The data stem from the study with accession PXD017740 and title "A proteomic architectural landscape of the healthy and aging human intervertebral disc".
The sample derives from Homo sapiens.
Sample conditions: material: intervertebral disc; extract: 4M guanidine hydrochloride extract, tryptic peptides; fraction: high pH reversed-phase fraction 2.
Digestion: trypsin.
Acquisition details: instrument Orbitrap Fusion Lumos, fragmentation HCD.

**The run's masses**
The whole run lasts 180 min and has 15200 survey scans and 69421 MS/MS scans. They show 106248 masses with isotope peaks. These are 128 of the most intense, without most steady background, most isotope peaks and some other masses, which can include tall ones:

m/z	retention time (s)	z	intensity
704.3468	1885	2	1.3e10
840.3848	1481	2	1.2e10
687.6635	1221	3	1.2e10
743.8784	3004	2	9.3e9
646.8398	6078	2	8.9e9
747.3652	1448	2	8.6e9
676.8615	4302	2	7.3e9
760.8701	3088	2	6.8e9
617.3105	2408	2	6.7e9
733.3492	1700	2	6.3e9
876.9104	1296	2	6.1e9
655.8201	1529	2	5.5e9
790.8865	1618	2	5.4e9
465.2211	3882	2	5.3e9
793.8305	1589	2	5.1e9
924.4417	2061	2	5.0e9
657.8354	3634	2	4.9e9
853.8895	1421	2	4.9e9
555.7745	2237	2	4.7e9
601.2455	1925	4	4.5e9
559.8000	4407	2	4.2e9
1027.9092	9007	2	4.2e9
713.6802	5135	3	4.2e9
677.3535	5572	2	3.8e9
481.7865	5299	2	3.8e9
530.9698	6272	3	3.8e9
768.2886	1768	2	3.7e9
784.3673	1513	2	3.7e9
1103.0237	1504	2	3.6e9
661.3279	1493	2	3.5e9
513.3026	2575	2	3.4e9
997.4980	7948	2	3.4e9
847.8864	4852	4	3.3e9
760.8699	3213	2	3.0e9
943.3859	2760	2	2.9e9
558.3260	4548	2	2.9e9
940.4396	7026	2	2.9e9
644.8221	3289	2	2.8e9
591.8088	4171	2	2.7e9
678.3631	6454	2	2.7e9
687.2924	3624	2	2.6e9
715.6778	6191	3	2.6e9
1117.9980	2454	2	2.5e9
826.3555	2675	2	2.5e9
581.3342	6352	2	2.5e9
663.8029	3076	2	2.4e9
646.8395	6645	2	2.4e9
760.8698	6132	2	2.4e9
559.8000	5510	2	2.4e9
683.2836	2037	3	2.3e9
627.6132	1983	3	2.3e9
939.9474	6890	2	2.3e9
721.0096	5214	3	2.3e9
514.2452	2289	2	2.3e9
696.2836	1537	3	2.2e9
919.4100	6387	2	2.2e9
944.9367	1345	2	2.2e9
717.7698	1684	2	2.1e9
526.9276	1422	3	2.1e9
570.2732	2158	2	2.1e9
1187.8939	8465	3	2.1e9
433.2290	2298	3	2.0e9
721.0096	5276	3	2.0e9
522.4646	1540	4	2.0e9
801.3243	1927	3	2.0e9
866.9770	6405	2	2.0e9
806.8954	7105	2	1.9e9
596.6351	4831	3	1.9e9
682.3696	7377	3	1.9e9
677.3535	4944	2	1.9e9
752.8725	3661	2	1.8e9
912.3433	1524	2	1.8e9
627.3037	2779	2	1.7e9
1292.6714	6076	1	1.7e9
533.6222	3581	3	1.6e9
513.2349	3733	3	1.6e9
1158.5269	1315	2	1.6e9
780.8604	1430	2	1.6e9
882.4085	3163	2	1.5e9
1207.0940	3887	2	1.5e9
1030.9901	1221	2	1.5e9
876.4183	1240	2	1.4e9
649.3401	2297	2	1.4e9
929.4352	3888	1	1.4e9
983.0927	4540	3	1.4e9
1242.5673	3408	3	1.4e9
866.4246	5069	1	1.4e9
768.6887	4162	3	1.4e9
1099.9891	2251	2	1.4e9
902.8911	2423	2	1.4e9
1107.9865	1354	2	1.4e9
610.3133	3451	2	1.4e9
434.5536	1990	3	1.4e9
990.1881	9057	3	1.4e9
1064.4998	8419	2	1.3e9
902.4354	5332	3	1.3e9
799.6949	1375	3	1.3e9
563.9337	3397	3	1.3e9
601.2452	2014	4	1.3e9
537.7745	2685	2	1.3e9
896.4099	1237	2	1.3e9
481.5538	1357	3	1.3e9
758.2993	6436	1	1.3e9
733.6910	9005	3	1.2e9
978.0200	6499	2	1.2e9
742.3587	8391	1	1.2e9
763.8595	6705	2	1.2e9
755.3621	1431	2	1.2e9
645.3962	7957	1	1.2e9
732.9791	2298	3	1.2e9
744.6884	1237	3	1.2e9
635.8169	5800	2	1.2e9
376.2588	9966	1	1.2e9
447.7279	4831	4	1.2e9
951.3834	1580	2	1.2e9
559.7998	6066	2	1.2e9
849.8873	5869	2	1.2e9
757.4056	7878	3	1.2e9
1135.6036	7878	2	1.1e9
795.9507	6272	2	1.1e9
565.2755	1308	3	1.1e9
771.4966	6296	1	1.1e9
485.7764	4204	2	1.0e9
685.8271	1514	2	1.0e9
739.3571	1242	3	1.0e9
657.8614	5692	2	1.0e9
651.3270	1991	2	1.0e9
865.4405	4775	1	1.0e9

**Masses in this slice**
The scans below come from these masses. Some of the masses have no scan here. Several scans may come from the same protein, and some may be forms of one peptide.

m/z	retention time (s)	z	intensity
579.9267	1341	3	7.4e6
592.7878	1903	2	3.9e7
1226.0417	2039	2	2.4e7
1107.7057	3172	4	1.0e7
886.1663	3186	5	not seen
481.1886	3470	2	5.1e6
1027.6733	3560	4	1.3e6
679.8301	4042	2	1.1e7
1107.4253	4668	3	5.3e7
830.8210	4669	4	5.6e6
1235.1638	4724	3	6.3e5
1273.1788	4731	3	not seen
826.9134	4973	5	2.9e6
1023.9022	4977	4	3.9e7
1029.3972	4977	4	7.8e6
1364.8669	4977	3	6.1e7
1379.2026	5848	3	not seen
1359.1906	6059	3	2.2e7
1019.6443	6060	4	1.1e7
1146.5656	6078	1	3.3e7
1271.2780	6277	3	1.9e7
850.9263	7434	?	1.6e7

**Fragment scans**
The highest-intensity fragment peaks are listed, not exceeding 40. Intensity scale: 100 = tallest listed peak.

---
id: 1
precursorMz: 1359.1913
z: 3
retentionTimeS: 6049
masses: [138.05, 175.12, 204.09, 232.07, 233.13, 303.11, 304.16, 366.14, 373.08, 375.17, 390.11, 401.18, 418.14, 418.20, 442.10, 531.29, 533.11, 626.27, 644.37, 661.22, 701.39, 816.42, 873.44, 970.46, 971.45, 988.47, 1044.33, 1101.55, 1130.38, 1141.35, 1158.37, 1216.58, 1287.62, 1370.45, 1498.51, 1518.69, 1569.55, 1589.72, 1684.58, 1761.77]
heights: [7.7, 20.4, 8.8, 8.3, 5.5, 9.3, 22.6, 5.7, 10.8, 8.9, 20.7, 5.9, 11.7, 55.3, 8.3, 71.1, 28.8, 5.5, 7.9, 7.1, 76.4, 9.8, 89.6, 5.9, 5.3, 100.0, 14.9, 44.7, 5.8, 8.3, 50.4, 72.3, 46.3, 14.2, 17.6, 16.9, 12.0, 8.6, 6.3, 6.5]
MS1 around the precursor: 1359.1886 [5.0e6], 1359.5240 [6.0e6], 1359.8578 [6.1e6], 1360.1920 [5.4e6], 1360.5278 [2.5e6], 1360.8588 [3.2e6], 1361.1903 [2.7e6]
Proposed peptides:
- C(+57.02)DNC(+57.02)PYN(-17.03)HNPDQADTDNNGEGDAC(+57.02)AADIDGDGILNER | possible, 55%
- C(+57.02)DN(-17.03)C(+57.02)PYNHNPDQADTDNNGEGDAC(+57.02)AADIDGDGILNER | unlikely, 10%
The peaks do not settle the modification site.
Ion assignments for the leading candidate:
- 988.47: y9
- 873.44: y8
- 701.39: y6
- 1216.58: y11
- 531.29: y4
- 418.20: y3
- 1158.37: b9
- 1287.62: y12
- 1101.55: y10
- 533.11: b4-NH3
- 304.16: y2
- 390.11: b3
- 175.12: y1
- 1498.51: b12
- 1518.69: y14
- 1044.33: b8
- 1370.45: b11
- 1569.55: b13
- 418.14: DAC(+57.02)A internal
- 373.08: b3-NH3
- 816.42: y7
- 303.11: AC(+57.02)A internal
- 1589.72: y15
- 232.07: AC(+57.02) internal
- 1141.35: b9-NH3
- 644.37: y5
- 1761.77: y17
- 1684.58: b14
- 970.46: y9-H2O
- 401.18: y3-NH3
- 1130.38: a9

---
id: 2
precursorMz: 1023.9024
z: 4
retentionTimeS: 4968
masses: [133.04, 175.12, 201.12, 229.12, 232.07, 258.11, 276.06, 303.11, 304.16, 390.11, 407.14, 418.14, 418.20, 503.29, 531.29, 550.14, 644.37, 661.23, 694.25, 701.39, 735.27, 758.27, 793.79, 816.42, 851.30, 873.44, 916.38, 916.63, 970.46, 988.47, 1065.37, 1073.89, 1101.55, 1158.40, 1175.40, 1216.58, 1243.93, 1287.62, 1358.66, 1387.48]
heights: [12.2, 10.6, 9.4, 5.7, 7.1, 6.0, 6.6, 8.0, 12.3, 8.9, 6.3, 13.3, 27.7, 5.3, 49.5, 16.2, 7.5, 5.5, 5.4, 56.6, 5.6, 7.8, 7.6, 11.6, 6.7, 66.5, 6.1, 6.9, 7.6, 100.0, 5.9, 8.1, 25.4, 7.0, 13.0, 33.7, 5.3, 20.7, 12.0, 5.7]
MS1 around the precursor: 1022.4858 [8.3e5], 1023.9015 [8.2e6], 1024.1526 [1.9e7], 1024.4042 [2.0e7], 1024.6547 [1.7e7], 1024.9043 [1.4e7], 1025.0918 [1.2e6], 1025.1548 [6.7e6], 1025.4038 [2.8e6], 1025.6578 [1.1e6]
Proposed peptides:
- C(+57.02)DNC(+57.02)PYNHNPDQADTDNNGEGDAC(+57.02)AADIDGDGILNER | confident, 99%
Ion assignments:
- 988.47: y9
- 873.44: y8
- 701.39: y6
- 531.29: y4
- 1216.58: y11
- 418.20: y3
- 1101.55: y10
- 1287.62: y12
- 550.14: b4
- 418.14: DAC(+57.02)A internal
- 1175.40: b9
- 304.16: y2
- 133.04: a1
- 1358.66: y13
- 816.42: y7
- 175.12: y1
- 201.12: DI-CO internal
- 390.11: b3
- 303.11: AC(+57.02)A internal
- 758.27: b12++
- 793.79: b13++
- 970.46: y9-H2O
- 644.37: y5
- 232.07: AC(+57.02) internal
- 851.30: b14++
- 276.06: b2
- 258.11: AAD internal
- 229.12: DI internal
- 1387.48: b11
- 694.25: b11++
- 1243.93: b22-NH3++

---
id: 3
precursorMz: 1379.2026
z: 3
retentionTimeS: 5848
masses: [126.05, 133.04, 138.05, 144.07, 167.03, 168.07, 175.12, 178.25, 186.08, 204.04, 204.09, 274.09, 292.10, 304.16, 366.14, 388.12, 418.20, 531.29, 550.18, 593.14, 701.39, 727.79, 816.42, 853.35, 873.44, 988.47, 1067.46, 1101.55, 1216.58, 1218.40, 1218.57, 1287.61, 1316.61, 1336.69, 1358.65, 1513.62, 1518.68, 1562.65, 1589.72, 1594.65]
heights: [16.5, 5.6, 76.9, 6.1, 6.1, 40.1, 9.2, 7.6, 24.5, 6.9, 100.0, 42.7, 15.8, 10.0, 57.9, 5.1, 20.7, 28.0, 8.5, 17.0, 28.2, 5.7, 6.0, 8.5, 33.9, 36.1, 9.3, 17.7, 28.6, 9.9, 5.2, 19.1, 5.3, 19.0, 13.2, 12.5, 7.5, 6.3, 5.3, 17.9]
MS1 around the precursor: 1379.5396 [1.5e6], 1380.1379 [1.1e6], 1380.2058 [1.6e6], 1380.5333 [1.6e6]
Proposed peptides:
- (+43.01)-C(+57.02)DNC(+57.02)PYNHNPDQADTDNNGEGDAC(+57.02)AADIDGDGILNER | possible, 40%
Ion assignments:
- 988.47: y9
- 873.44: y8
- 1216.58: y11
- 701.39: y6
- 531.29: y4
- 418.20: y3
- 1287.61: y12
- 1101.55: y10
- 593.14: b4
- 1358.65: y13
- 304.16: y2
- 1218.40: b9
- 175.12: y1
- 1518.68: y14
- 204.04: b1
- 816.42: y7
- 133.04: imm C(cam)
- 1589.72: y15

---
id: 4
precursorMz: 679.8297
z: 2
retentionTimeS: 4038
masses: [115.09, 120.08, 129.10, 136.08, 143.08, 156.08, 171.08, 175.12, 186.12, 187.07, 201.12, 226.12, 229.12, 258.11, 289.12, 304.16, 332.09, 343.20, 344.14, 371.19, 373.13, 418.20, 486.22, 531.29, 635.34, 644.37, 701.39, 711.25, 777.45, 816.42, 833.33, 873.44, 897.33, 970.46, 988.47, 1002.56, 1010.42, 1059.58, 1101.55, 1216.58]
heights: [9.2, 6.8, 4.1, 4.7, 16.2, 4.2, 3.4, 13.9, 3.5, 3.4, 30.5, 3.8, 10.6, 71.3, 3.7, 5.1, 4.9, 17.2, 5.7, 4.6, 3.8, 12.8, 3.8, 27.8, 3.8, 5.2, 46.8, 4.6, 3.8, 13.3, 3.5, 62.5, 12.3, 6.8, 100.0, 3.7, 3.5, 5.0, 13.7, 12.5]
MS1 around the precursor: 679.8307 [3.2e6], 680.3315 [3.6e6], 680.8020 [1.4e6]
Against scan 2, the neutral mass is about 2733.94 Da lighter. Recurring here: that scan's y4, y5, y6, y7, y8, y9, y10 and y11.
Proposed peptides:
- AADIDGDGILNER | confident, 99%
Ion assignments:
- 988.47: y9
- 258.11: b3
- 873.44: y8
- 701.39: y6
- 201.12: DI-CO internal
- 531.29: y4
- 343.20: a4
- 143.08: b2
- 175.12: y1
- 1101.55: y10
- 816.42: y7
- 418.20: y3
- 1216.58: y11
- 229.12: DI internal
- 115.09: a2
- 970.46: y9-H2O
- 344.14: DID internal
- 644.37: y5
- 304.16: y2
- 371.19: b4
- 486.22: b5
- 187.07: AD internal

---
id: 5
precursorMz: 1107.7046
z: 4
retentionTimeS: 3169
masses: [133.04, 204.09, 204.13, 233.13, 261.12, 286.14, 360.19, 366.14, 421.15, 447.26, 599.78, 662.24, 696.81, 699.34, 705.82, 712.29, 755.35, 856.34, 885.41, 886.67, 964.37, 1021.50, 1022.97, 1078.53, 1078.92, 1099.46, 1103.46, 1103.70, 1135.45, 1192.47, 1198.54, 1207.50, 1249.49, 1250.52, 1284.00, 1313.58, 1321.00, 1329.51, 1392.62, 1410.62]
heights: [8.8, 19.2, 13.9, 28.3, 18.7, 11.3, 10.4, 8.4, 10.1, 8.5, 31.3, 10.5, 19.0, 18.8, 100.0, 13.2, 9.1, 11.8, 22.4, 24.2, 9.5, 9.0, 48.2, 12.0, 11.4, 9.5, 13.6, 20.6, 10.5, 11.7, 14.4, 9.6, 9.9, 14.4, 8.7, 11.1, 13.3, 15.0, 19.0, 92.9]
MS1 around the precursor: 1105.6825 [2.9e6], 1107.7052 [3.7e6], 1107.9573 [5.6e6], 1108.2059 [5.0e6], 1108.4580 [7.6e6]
Proposed peptides:
- IGDTC(+57.02)DNNQDIDEDGHQNNLDNC(+57.02)PYVPN(+0.98)ANQADHDKDGK via the M+1 peak | likely, 75%
Ion assignments:
- 705.82: y13++
- 1410.62: y13
- 599.78: y11++
- 233.13: PY-CO internal
- 885.41: y8
- 696.81: y13-H2O++
- 1392.62: y13-H2O
- 699.34: y6
- 261.12: PY internal
- 1329.51: b23++
- 1198.54: y11
- 204.13: y2
- 1321.00: b23-NH3++
- 1192.47: b21++
- 286.14: b3
- 1313.58: y12
- 662.24: b6
- 360.19: PYV internal
- 421.15: C(+57.02)PY internal
- 1249.49: b22++
- 964.37: b17++
- 755.35: y14++
- 133.04: imm C(cam)
- 447.26: y4

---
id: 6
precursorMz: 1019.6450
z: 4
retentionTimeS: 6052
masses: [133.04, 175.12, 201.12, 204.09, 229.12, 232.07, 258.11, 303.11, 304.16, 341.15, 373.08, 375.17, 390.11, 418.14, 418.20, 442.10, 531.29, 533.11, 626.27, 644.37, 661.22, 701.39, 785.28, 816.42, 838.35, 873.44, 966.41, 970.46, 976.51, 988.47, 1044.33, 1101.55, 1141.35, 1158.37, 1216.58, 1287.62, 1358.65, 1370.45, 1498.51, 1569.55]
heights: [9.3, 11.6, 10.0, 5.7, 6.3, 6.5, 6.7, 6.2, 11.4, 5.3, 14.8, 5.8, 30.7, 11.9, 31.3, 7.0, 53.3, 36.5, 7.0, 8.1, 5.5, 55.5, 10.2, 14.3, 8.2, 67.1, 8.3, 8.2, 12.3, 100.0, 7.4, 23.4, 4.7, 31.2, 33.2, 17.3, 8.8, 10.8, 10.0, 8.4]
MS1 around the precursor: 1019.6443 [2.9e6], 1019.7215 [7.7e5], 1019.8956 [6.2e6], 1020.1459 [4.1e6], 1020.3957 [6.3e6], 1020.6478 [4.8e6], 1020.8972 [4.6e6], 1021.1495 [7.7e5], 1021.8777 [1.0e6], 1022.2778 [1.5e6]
Compared with scan 2, this peptide measures about 17.03 Da lighter. Recurring here: that scan's y6, y7, y8, y9, y10, y11, y12 and y13. Shifted by that mass, divided by the ion's charge: scan 2's b3 to 373.08, b4 to 533.11, b9 to 1158.37, b11 to 1370.45, b13++ to 785.28.
Proposed peptides:
- C(+39.99)DNC(+57.02)PYNHNPDQADTDNNGEGDAC(+57.02)AADIDGDGILNER | likely, 70%
Ion assignments:
- 988.47: y9
- 873.44: y8
- 701.39: y6
- 531.29: y4
- 533.11: b4
- 1216.58: y11
- 418.20: y3
- 1158.37: b9
- 390.11: DNC(+57.02) internal
- 1101.55: y10
- 1287.62: y12
- 373.08: b3
- 816.42: y7
- 418.14: DAC(+57.02)A internal
- 175.12: y1
- 304.16: y2
- 1370.45: b11
- 785.28: b13++
- 201.12: DI-CO internal
- 1498.51: b12
- 133.04: imm C(cam)
- 1358.65: y13
- 1569.55: b13
- 970.46: y9-H2O
- 644.37: y5
- 1044.33: b8
- 626.27: PYNHN internal
- 258.11: AAD internal
- 232.07: AC(+57.02) internal
- 229.12: DI internal
- 303.11: AC(+57.02)A internal
- 375.17: PYN internal
- 341.15: PDQ internal
- 1141.35: b9-NH3

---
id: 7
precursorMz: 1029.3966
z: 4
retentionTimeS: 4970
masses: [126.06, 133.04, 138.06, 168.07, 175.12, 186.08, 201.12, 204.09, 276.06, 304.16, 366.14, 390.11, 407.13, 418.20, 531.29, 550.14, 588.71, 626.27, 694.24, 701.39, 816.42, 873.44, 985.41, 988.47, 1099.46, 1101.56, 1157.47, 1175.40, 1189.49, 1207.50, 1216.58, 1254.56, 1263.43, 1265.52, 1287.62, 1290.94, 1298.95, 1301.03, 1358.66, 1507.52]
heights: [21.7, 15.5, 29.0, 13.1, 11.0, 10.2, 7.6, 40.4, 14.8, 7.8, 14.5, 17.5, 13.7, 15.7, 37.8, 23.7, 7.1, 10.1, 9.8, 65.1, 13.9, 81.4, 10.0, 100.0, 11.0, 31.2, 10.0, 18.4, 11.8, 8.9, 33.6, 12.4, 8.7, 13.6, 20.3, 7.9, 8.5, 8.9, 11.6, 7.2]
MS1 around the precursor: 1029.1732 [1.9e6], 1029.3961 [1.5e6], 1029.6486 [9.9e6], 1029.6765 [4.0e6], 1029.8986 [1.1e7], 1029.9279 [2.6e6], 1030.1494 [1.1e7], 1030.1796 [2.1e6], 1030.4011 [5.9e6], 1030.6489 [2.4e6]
Compared with scan 2, this peptide measures about 21.98 Da heavier. The peaks in common include that scan's y6, y7, y8, y9, y10, y11, y12 and y13.
Proposed peptides:
- C(+57.02)DNC(+57.02)PYNHNPDQADTDNNGEGDAC(+57.02)AADIDGDGILNER + a sodium ion in place of a proton (+21.982 Da) (site open) | probable, 90%
Ion assignments:
- 988.47: y9
- 873.44: y8
- 701.39: y6
- 531.29: y4
- 1216.58: y11
- 1101.56: y10
- 550.14: b4
- 1287.62: y12
- 1175.40: b9
- 390.11: b3
- 418.20: y3
- 133.04: a1
- 276.06: b2
- 816.42: y7
- 1358.66: y13
- 1099.46: y21++
- 175.12: y1
- 626.27: PYNHN internal
- 985.41: y19++
- 694.24: b11++
- 1207.50: y23++
- 1263.43: b22++
- 1298.95: b23++
- 304.16: y2
- 1507.52: b27++

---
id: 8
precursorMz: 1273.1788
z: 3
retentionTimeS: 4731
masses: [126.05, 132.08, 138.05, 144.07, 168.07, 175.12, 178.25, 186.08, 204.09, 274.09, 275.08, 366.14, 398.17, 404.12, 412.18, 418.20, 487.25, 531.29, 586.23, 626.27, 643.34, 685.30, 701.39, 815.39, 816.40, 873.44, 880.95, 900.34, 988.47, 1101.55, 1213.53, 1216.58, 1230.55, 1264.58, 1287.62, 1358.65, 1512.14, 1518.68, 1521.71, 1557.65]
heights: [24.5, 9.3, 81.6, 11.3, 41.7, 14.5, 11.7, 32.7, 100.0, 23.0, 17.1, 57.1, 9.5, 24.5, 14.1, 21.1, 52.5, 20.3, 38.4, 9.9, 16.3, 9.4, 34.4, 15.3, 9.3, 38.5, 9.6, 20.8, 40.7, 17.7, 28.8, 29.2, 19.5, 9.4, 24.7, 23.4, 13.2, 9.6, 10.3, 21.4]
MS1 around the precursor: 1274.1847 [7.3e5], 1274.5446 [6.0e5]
Relative to scan 2, the neutral mass is about 275.07 Da lighter. Shared peaks include scan 2's y4, y6, y8, y9, y10, y11, y12 and y13. Shifted by that mass: scan 2's b4 to 275.08 (b2 here), b9 to 900.34 (b7 here).
Proposed peptides:
- NC(+57.02)PYNHNPDQADTDNNGEGDAC(+57.02)AADIDGDGILNER | probable, 90%
Ion assignments:
- 988.47: y9
- 873.44: y8
- 701.39: y6
- 1216.58: y11
- 1287.62: y12
- 404.12: GDAC(+57.02) internal
- 1358.65: y13
- 418.20: y3
- 900.34: b7
- 531.29: y4
- 1101.55: y10
- 275.08: b2
- 175.12: y1
- 412.18: PDQA internal
- 626.27: PYNHN internal
- 1518.68: y14

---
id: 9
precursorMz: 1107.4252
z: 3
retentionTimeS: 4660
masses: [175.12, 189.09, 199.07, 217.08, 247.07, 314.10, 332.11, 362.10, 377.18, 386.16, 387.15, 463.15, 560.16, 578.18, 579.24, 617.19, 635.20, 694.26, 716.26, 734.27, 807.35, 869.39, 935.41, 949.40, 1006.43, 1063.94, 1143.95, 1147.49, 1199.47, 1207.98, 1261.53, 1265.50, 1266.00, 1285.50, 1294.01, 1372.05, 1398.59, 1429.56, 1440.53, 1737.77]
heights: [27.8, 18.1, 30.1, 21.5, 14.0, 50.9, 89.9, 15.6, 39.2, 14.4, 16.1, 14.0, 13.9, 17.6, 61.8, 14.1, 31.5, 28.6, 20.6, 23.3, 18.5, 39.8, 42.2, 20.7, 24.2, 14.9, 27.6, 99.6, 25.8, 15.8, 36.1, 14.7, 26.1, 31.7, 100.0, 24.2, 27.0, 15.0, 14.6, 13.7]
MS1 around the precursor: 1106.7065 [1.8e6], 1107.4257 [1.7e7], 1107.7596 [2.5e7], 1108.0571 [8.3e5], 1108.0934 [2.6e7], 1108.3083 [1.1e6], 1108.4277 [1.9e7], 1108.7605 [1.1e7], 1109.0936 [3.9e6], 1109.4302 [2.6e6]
Proposed peptides:
- DTDMDGVGDQC(+57.02)DNC(+57.02)PLEHNPDQLDSDSDR | confident, 99%
Ion assignments:
- 1294.01: y22++
- 1147.49: y10
- 332.11: b3
- 579.24: y5
- 314.10: b3-H2O
- 935.41: y8
- 869.39: y15++
- 377.18: y3
- 1261.53: y11
- 1285.50: y22-NH3++
- 635.20: b6
- 199.07: b2-H2O
- 694.26: y6
- 175.12: y1
- 1143.95: y19++
- 1398.59: y12
- 1266.00: y21++ M+1
- 1199.47: y20-NH3++
- 1372.05: y24++
- 1006.43: y17++
- 734.27: b7
- 217.08: b2
- 949.40: y16++
- 716.26: b7-H2O
- 807.35: y7
- 189.09: a2
- 578.18: b5
- 1207.98: y20++
- 362.10: DMD internal
- 1429.56: y25++
- 1063.94: y18++
- 1265.50: y21++
- 617.19: b6-H2O
- 463.15: b4
- 247.07: DM internal
- 560.16: b5-H2O
- 1737.77: y15

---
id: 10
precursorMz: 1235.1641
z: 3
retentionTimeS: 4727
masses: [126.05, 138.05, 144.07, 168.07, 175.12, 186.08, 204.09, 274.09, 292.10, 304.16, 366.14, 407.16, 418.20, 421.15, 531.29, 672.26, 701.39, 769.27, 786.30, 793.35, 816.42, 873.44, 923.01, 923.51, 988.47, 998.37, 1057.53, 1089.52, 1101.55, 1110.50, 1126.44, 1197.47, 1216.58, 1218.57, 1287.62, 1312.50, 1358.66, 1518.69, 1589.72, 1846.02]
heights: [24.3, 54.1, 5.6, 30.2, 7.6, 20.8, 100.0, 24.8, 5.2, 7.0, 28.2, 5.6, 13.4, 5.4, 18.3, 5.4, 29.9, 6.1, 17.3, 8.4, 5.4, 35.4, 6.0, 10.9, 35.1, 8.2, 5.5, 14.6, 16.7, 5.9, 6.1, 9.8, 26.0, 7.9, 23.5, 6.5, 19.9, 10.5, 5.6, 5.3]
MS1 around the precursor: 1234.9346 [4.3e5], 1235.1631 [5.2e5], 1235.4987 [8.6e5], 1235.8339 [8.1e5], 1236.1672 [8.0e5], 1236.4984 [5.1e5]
Relative to scan 8, the neutral mass is about 114.04 Da lighter. Recurring here: that scan's y6, y8, y9, y10, y11, y12, y13 and y14. Shifted by that mass: scan 8's b7 to 786.30 (b6 here).
Proposed peptides:
- C(+57.02)PYNHNPDQADTDNNGEGDAC(+57.02)AADIDGDGILNER | confident, 99%
Ion assignments:
- 873.44: y8
- 988.47: y9
- 701.39: y6
- 1216.58: y11
- 1287.62: y12
- 1358.66: y13
- 531.29: y4
- 786.30: b6
- 1101.55: y10
- 418.20: y3
- 1518.69: y14
- 1197.47: b10
- 998.37: b8
- 175.12: y1
- 304.16: y2
- 1312.50: b11
- 1126.44: b9
- 769.27: b6-NH3
- 1589.72: y15
- 816.42: y7
- 421.15: b3
- 672.26: b5

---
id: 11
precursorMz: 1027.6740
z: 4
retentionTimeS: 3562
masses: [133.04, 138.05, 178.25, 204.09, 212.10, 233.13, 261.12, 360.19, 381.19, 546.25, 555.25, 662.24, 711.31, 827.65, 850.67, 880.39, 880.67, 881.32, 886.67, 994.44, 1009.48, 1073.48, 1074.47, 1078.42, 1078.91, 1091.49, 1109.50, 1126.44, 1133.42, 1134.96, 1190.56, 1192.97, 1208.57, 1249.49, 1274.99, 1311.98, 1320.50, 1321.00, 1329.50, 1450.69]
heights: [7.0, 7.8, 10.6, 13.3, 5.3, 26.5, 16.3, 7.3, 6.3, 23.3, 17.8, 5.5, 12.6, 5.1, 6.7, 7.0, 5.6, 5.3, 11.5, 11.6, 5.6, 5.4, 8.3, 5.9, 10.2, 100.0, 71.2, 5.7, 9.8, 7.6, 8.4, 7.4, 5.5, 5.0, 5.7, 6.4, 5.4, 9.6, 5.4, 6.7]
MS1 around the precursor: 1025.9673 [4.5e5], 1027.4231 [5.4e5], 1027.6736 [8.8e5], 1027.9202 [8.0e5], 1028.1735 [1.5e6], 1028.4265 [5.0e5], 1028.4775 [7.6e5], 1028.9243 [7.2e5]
Proposed peptides: unknown

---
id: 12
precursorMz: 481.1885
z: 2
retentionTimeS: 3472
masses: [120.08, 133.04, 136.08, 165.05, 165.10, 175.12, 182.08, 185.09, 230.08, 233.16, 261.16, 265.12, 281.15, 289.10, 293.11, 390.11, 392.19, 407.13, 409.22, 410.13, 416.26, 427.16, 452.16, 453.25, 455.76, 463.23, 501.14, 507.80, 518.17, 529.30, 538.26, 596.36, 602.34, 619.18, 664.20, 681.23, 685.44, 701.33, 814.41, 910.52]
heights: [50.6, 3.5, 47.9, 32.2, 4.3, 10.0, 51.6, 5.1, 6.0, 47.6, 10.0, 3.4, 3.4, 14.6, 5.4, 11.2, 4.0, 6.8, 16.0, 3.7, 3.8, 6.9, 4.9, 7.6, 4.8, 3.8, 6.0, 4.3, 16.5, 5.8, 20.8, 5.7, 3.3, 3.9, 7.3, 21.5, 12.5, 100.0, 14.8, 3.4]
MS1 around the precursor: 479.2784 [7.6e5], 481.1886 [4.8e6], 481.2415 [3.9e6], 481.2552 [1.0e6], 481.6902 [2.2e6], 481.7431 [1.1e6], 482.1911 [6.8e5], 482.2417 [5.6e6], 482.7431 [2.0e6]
Proposed peptides:
- DNC(+57.02)QYVY | confident, 98%
Ion assignments:
- 182.08: y1
- 136.08: imm Y
- 681.23: b5
- 518.17: b4
- 390.11: b3
- 664.20: b5-NH3
- 230.08: b2
- 501.14: b4-NH3
- 452.16: C(+57.02)QY internal
- 133.04: imm C(cam)
- 281.15: y2

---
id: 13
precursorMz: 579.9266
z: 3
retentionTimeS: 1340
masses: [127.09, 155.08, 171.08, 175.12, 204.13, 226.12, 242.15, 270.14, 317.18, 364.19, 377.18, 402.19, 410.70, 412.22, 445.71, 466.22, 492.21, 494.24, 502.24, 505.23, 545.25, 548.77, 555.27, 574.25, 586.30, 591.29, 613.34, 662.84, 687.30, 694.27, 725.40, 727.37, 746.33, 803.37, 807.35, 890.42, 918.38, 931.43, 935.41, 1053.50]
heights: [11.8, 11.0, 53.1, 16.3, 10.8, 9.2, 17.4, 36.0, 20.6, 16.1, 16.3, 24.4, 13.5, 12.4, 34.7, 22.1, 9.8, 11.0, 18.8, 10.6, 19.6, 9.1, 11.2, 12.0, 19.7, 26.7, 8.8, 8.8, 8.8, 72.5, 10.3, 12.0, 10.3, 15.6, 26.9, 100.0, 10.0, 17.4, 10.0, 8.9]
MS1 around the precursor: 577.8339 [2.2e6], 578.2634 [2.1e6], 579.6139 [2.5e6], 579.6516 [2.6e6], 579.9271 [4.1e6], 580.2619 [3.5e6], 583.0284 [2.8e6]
Relative to scan 9, the neutral mass is about 1582.50 Da lighter. Shared peaks include that scan's y1, y3, y6, y7 and y8.
Proposed peptides:
- PLEHNPDQLDSDSDR | confident, 99%
Ion assignments:
- 694.27: y6
- 807.35: y7
- 591.29: b5
- 402.19: b7++
- 466.22: b8++
- 931.43: b8
- 175.12: y1
- 377.18: y3
- 803.37: b7
- 574.25: y10++
- 494.24: LEHN internal
- 935.41: y8
- 918.38: y8-NH3
- 492.21: y4

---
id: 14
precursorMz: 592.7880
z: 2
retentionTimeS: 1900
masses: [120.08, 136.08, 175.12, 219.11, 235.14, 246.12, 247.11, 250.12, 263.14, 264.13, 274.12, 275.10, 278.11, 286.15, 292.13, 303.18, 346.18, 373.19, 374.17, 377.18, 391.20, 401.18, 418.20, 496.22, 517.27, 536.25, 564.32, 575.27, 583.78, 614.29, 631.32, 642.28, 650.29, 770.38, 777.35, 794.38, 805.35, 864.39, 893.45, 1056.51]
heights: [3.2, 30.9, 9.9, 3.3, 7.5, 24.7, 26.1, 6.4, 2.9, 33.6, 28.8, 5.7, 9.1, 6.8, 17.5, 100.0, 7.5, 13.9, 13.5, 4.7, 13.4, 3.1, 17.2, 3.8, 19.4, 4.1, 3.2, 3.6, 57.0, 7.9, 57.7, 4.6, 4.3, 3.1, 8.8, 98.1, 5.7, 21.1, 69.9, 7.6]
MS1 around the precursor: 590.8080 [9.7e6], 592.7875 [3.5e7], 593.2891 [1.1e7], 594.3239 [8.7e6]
Proposed peptides:
- QYVYNVDQR | confident, 99%
Ion assignments:
- 303.18: y2
- 794.38: y6
- 893.45: y7
- 631.32: y5
- 583.78: precursor-H2O++
- 264.13: a2
- 136.08: imm Y
- 274.12: b2-H2O
- 864.39: b7-H2O
- 517.27: y4
- 292.13: b2
- 418.20: y3
- 373.19: b3-H2O
- 374.17: b3-NH3
- 391.20: b3
- 175.12: y1
- 278.11: YN internal
- 777.35: y6-NH3
- 614.29: y5-NH3
- 1056.51: y8
- 235.14: YV-CO internal
- 286.15: y2-NH3
- 250.12: YN-CO internal
- 275.10: b2-NH3
- 377.18: VYN internal
- 650.29: b5-H2O
- 536.25: b4-H2O
- 401.18: y3-NH3
- 263.14: YV internal

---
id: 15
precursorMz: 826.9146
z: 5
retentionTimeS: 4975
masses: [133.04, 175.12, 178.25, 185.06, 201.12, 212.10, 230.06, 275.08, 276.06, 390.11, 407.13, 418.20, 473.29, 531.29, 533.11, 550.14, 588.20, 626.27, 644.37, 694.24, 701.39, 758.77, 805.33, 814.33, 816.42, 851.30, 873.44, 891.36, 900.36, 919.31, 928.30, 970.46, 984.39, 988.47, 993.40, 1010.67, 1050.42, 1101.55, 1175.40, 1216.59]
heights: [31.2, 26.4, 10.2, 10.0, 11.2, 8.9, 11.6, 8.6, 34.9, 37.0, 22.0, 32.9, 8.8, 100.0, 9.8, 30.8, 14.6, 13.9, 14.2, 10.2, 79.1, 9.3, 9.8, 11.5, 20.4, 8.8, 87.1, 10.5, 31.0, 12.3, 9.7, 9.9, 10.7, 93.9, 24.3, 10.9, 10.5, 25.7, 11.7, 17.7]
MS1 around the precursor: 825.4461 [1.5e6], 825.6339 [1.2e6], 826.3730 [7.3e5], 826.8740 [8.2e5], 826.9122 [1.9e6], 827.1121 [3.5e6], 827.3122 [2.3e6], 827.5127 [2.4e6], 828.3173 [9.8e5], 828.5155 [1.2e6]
Compared with scan 2, this peptide measures about 37.96 Da heavier. Shared peaks include scan 2's y4, y5, y6, y7, y8, y9, y10 and y11.
Proposed peptides:
- C(+57.02)DNC(+57.02)PYNHNPDQADTDNNGEGDAC(+57.02)AADIDGDGILNER with a potassium ion in place of a proton (+37.956 Da) (unlocalised) | probable, 90%
Ion assignments:
- 531.29: y4
- 988.47: y9
- 873.44: y8
- 701.39: y6
- 390.11: b3
- 276.06: b2
- 418.20: y3
- 133.04: a1
- 900.36: y17++
- 550.14: b4
- 175.12: y1
- 1101.55: y10
- 993.40: y19++
- 816.42: y7
- 1216.59: y11
- 588.20: b9++
- 644.37: y5
- 626.27: PYNHN internal
- 1175.40: b9
- 984.39: y19-H2O++
- 1050.42: y20++
- 891.36: y17-H2O++
- 694.24: b11++
- 970.46: y9-H2O
- 533.11: b4-NH3
- 212.10: NP internal
- 851.30: b14++
- 275.08: NC(+57.02) internal

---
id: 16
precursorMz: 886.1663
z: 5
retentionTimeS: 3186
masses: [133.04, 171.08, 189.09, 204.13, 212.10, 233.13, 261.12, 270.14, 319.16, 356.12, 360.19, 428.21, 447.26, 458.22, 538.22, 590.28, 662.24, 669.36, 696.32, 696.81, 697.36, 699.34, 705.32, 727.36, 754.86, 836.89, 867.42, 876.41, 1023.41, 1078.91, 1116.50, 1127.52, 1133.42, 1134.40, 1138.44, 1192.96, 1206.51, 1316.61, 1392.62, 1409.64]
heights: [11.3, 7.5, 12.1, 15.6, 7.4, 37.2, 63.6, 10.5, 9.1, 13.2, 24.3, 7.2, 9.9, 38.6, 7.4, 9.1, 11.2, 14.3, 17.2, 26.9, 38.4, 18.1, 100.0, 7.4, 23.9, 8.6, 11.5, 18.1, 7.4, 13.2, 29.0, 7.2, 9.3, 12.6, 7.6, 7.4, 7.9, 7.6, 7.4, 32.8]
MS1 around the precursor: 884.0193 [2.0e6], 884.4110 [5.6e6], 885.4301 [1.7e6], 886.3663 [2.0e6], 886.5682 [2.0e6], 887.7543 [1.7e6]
Proposed peptides:
- IGDTC(+57.02)DNN(+0.98)QDIDEDGHQNNLDNC(+57.02)PYVPNANQADHDKDGK | unlikely, 25%
- IGDTC(+57.02)DN(+0.98)NQDIDEDGHQNNLDNC(+57.02)PYVPNANQADHDKDGK | unlikely, 20%
- IGDTC(+57.02)DNNQDIDEDGHQNN(+0.98)LDNC(+57.02)PYVPNANQADHDKDGK | unlikely, 15%
- IGDTC(+57.02)DNNQDIDEDGHQN(+0.98)NLDNC(+57.02)PYVPNANQADHDKDGK | unlikely, 10%
The peaks do not settle the modification site.
Ion assignments for the leading candidate:
- 705.32: y13++
- 261.12: PY internal
- 233.13: PY-CO internal
- 1409.64: y13
- 696.81: y13-NH3++
- 360.19: PYV internal
- 754.86: y14++
- 699.34: y6
- 696.32: y13-H2O++
- 204.13: y2
- 1078.91: b19++
- 1134.40: b10
- 133.04: imm C(cam)
- 662.24: b6
- 447.26: y4
- 590.28: y16+++
- 319.16: y3
- 212.10: PN internal
- 1392.62: y13-NH3
- 1192.96: b21++
- 1127.52: y10

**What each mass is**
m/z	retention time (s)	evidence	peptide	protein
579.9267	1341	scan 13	PLEHNPDQLDSDSDR	THBS1
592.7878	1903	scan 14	QYVYNVDQR	THBS1
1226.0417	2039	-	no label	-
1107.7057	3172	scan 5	IGDTC(+57.02)DNNQDIDEDGHQNNLDNC(+57.02)PYVPN(+0.98)ANQADHDKDGK via the M+1 peak (uncertain)	THBS1, if the peptide is right
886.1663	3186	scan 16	IGDTC(+57.02)DNN(+0.98)QDIDEDGHQNNLDNC(+57.02)PYVPNANQADHDKDGK (only a guess)	THBS1, if the peptide is right
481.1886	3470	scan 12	DNC(+57.02)QYVY	THBS1
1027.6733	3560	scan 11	no label	-
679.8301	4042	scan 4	AADIDGDGILNER	THBS1
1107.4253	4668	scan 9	DTDMDGVGDQC(+57.02)DNC(+57.02)PLEHNPDQLDSDSDR	THBS1
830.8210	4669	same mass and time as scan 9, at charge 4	DTDMDGVGDQC(+57.02)DNC(+57.02)PLEHNPDQLDSDSDR	THBS1
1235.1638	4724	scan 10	C(+57.02)PYNHNPDQADTDNNGEGDAC(+57.02)AADIDGDGILNER	THBS1
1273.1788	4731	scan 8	NC(+57.02)PYNHNPDQADTDNNGEGDAC(+57.02)AADIDGDGILNER	THBS1
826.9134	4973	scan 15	C(+57.02)DNC(+57.02)PYNHNPDQADTDNNGEGDAC(+57.02)AADIDGDGILNER with a potassium ion in place of a proton (+37.956 Da); the site is not settled	THBS1
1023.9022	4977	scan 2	C(+57.02)DNC(+57.02)PYNHNPDQADTDNNGEGDAC(+57.02)AADIDGDGILNER	THBS1
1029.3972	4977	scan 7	C(+57.02)DNC(+57.02)PYNHNPDQADTDNNGEGDAC(+57.02)AADIDGDGILNER + a sodium ion in place of a proton (+21.982 Da) (site open)	THBS1
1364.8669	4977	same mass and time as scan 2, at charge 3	C(+57.02)DNC(+57.02)PYNHNPDQADTDNNGEGDAC(+57.02)AADIDGDGILNER	THBS1
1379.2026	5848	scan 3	(+43.01)-C(+57.02)DNC(+57.02)PYNHNPDQADTDNNGEGDAC(+57.02)AADIDGDGILNER (only a guess)	THBS1, if the peptide is right
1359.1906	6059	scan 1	C(+57.02)DNC(+57.02)PYN(-17.03)HNPDQADTDNNGEGDAC(+57.02)AADIDGDGILNER (uncertain)	THBS1, if the peptide is right
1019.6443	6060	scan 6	C(+39.99)DNC(+57.02)PYNHNPDQADTDNNGEGDAC(+57.02)AADIDGDGILNER (uncertain)	THBS1, if the peptide is right
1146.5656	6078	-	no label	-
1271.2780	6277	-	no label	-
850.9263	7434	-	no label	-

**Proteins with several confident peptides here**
- Scans 2, 4, 7, 8, 9, 10, 12, 13, 14 and 15: 8 peptides of Thrombospondin-1 (THBS1, P07996). These scans cover residues 774-851 of its 1170 residues. Scans 1, 3, 5, 6 and 16 may belong here too.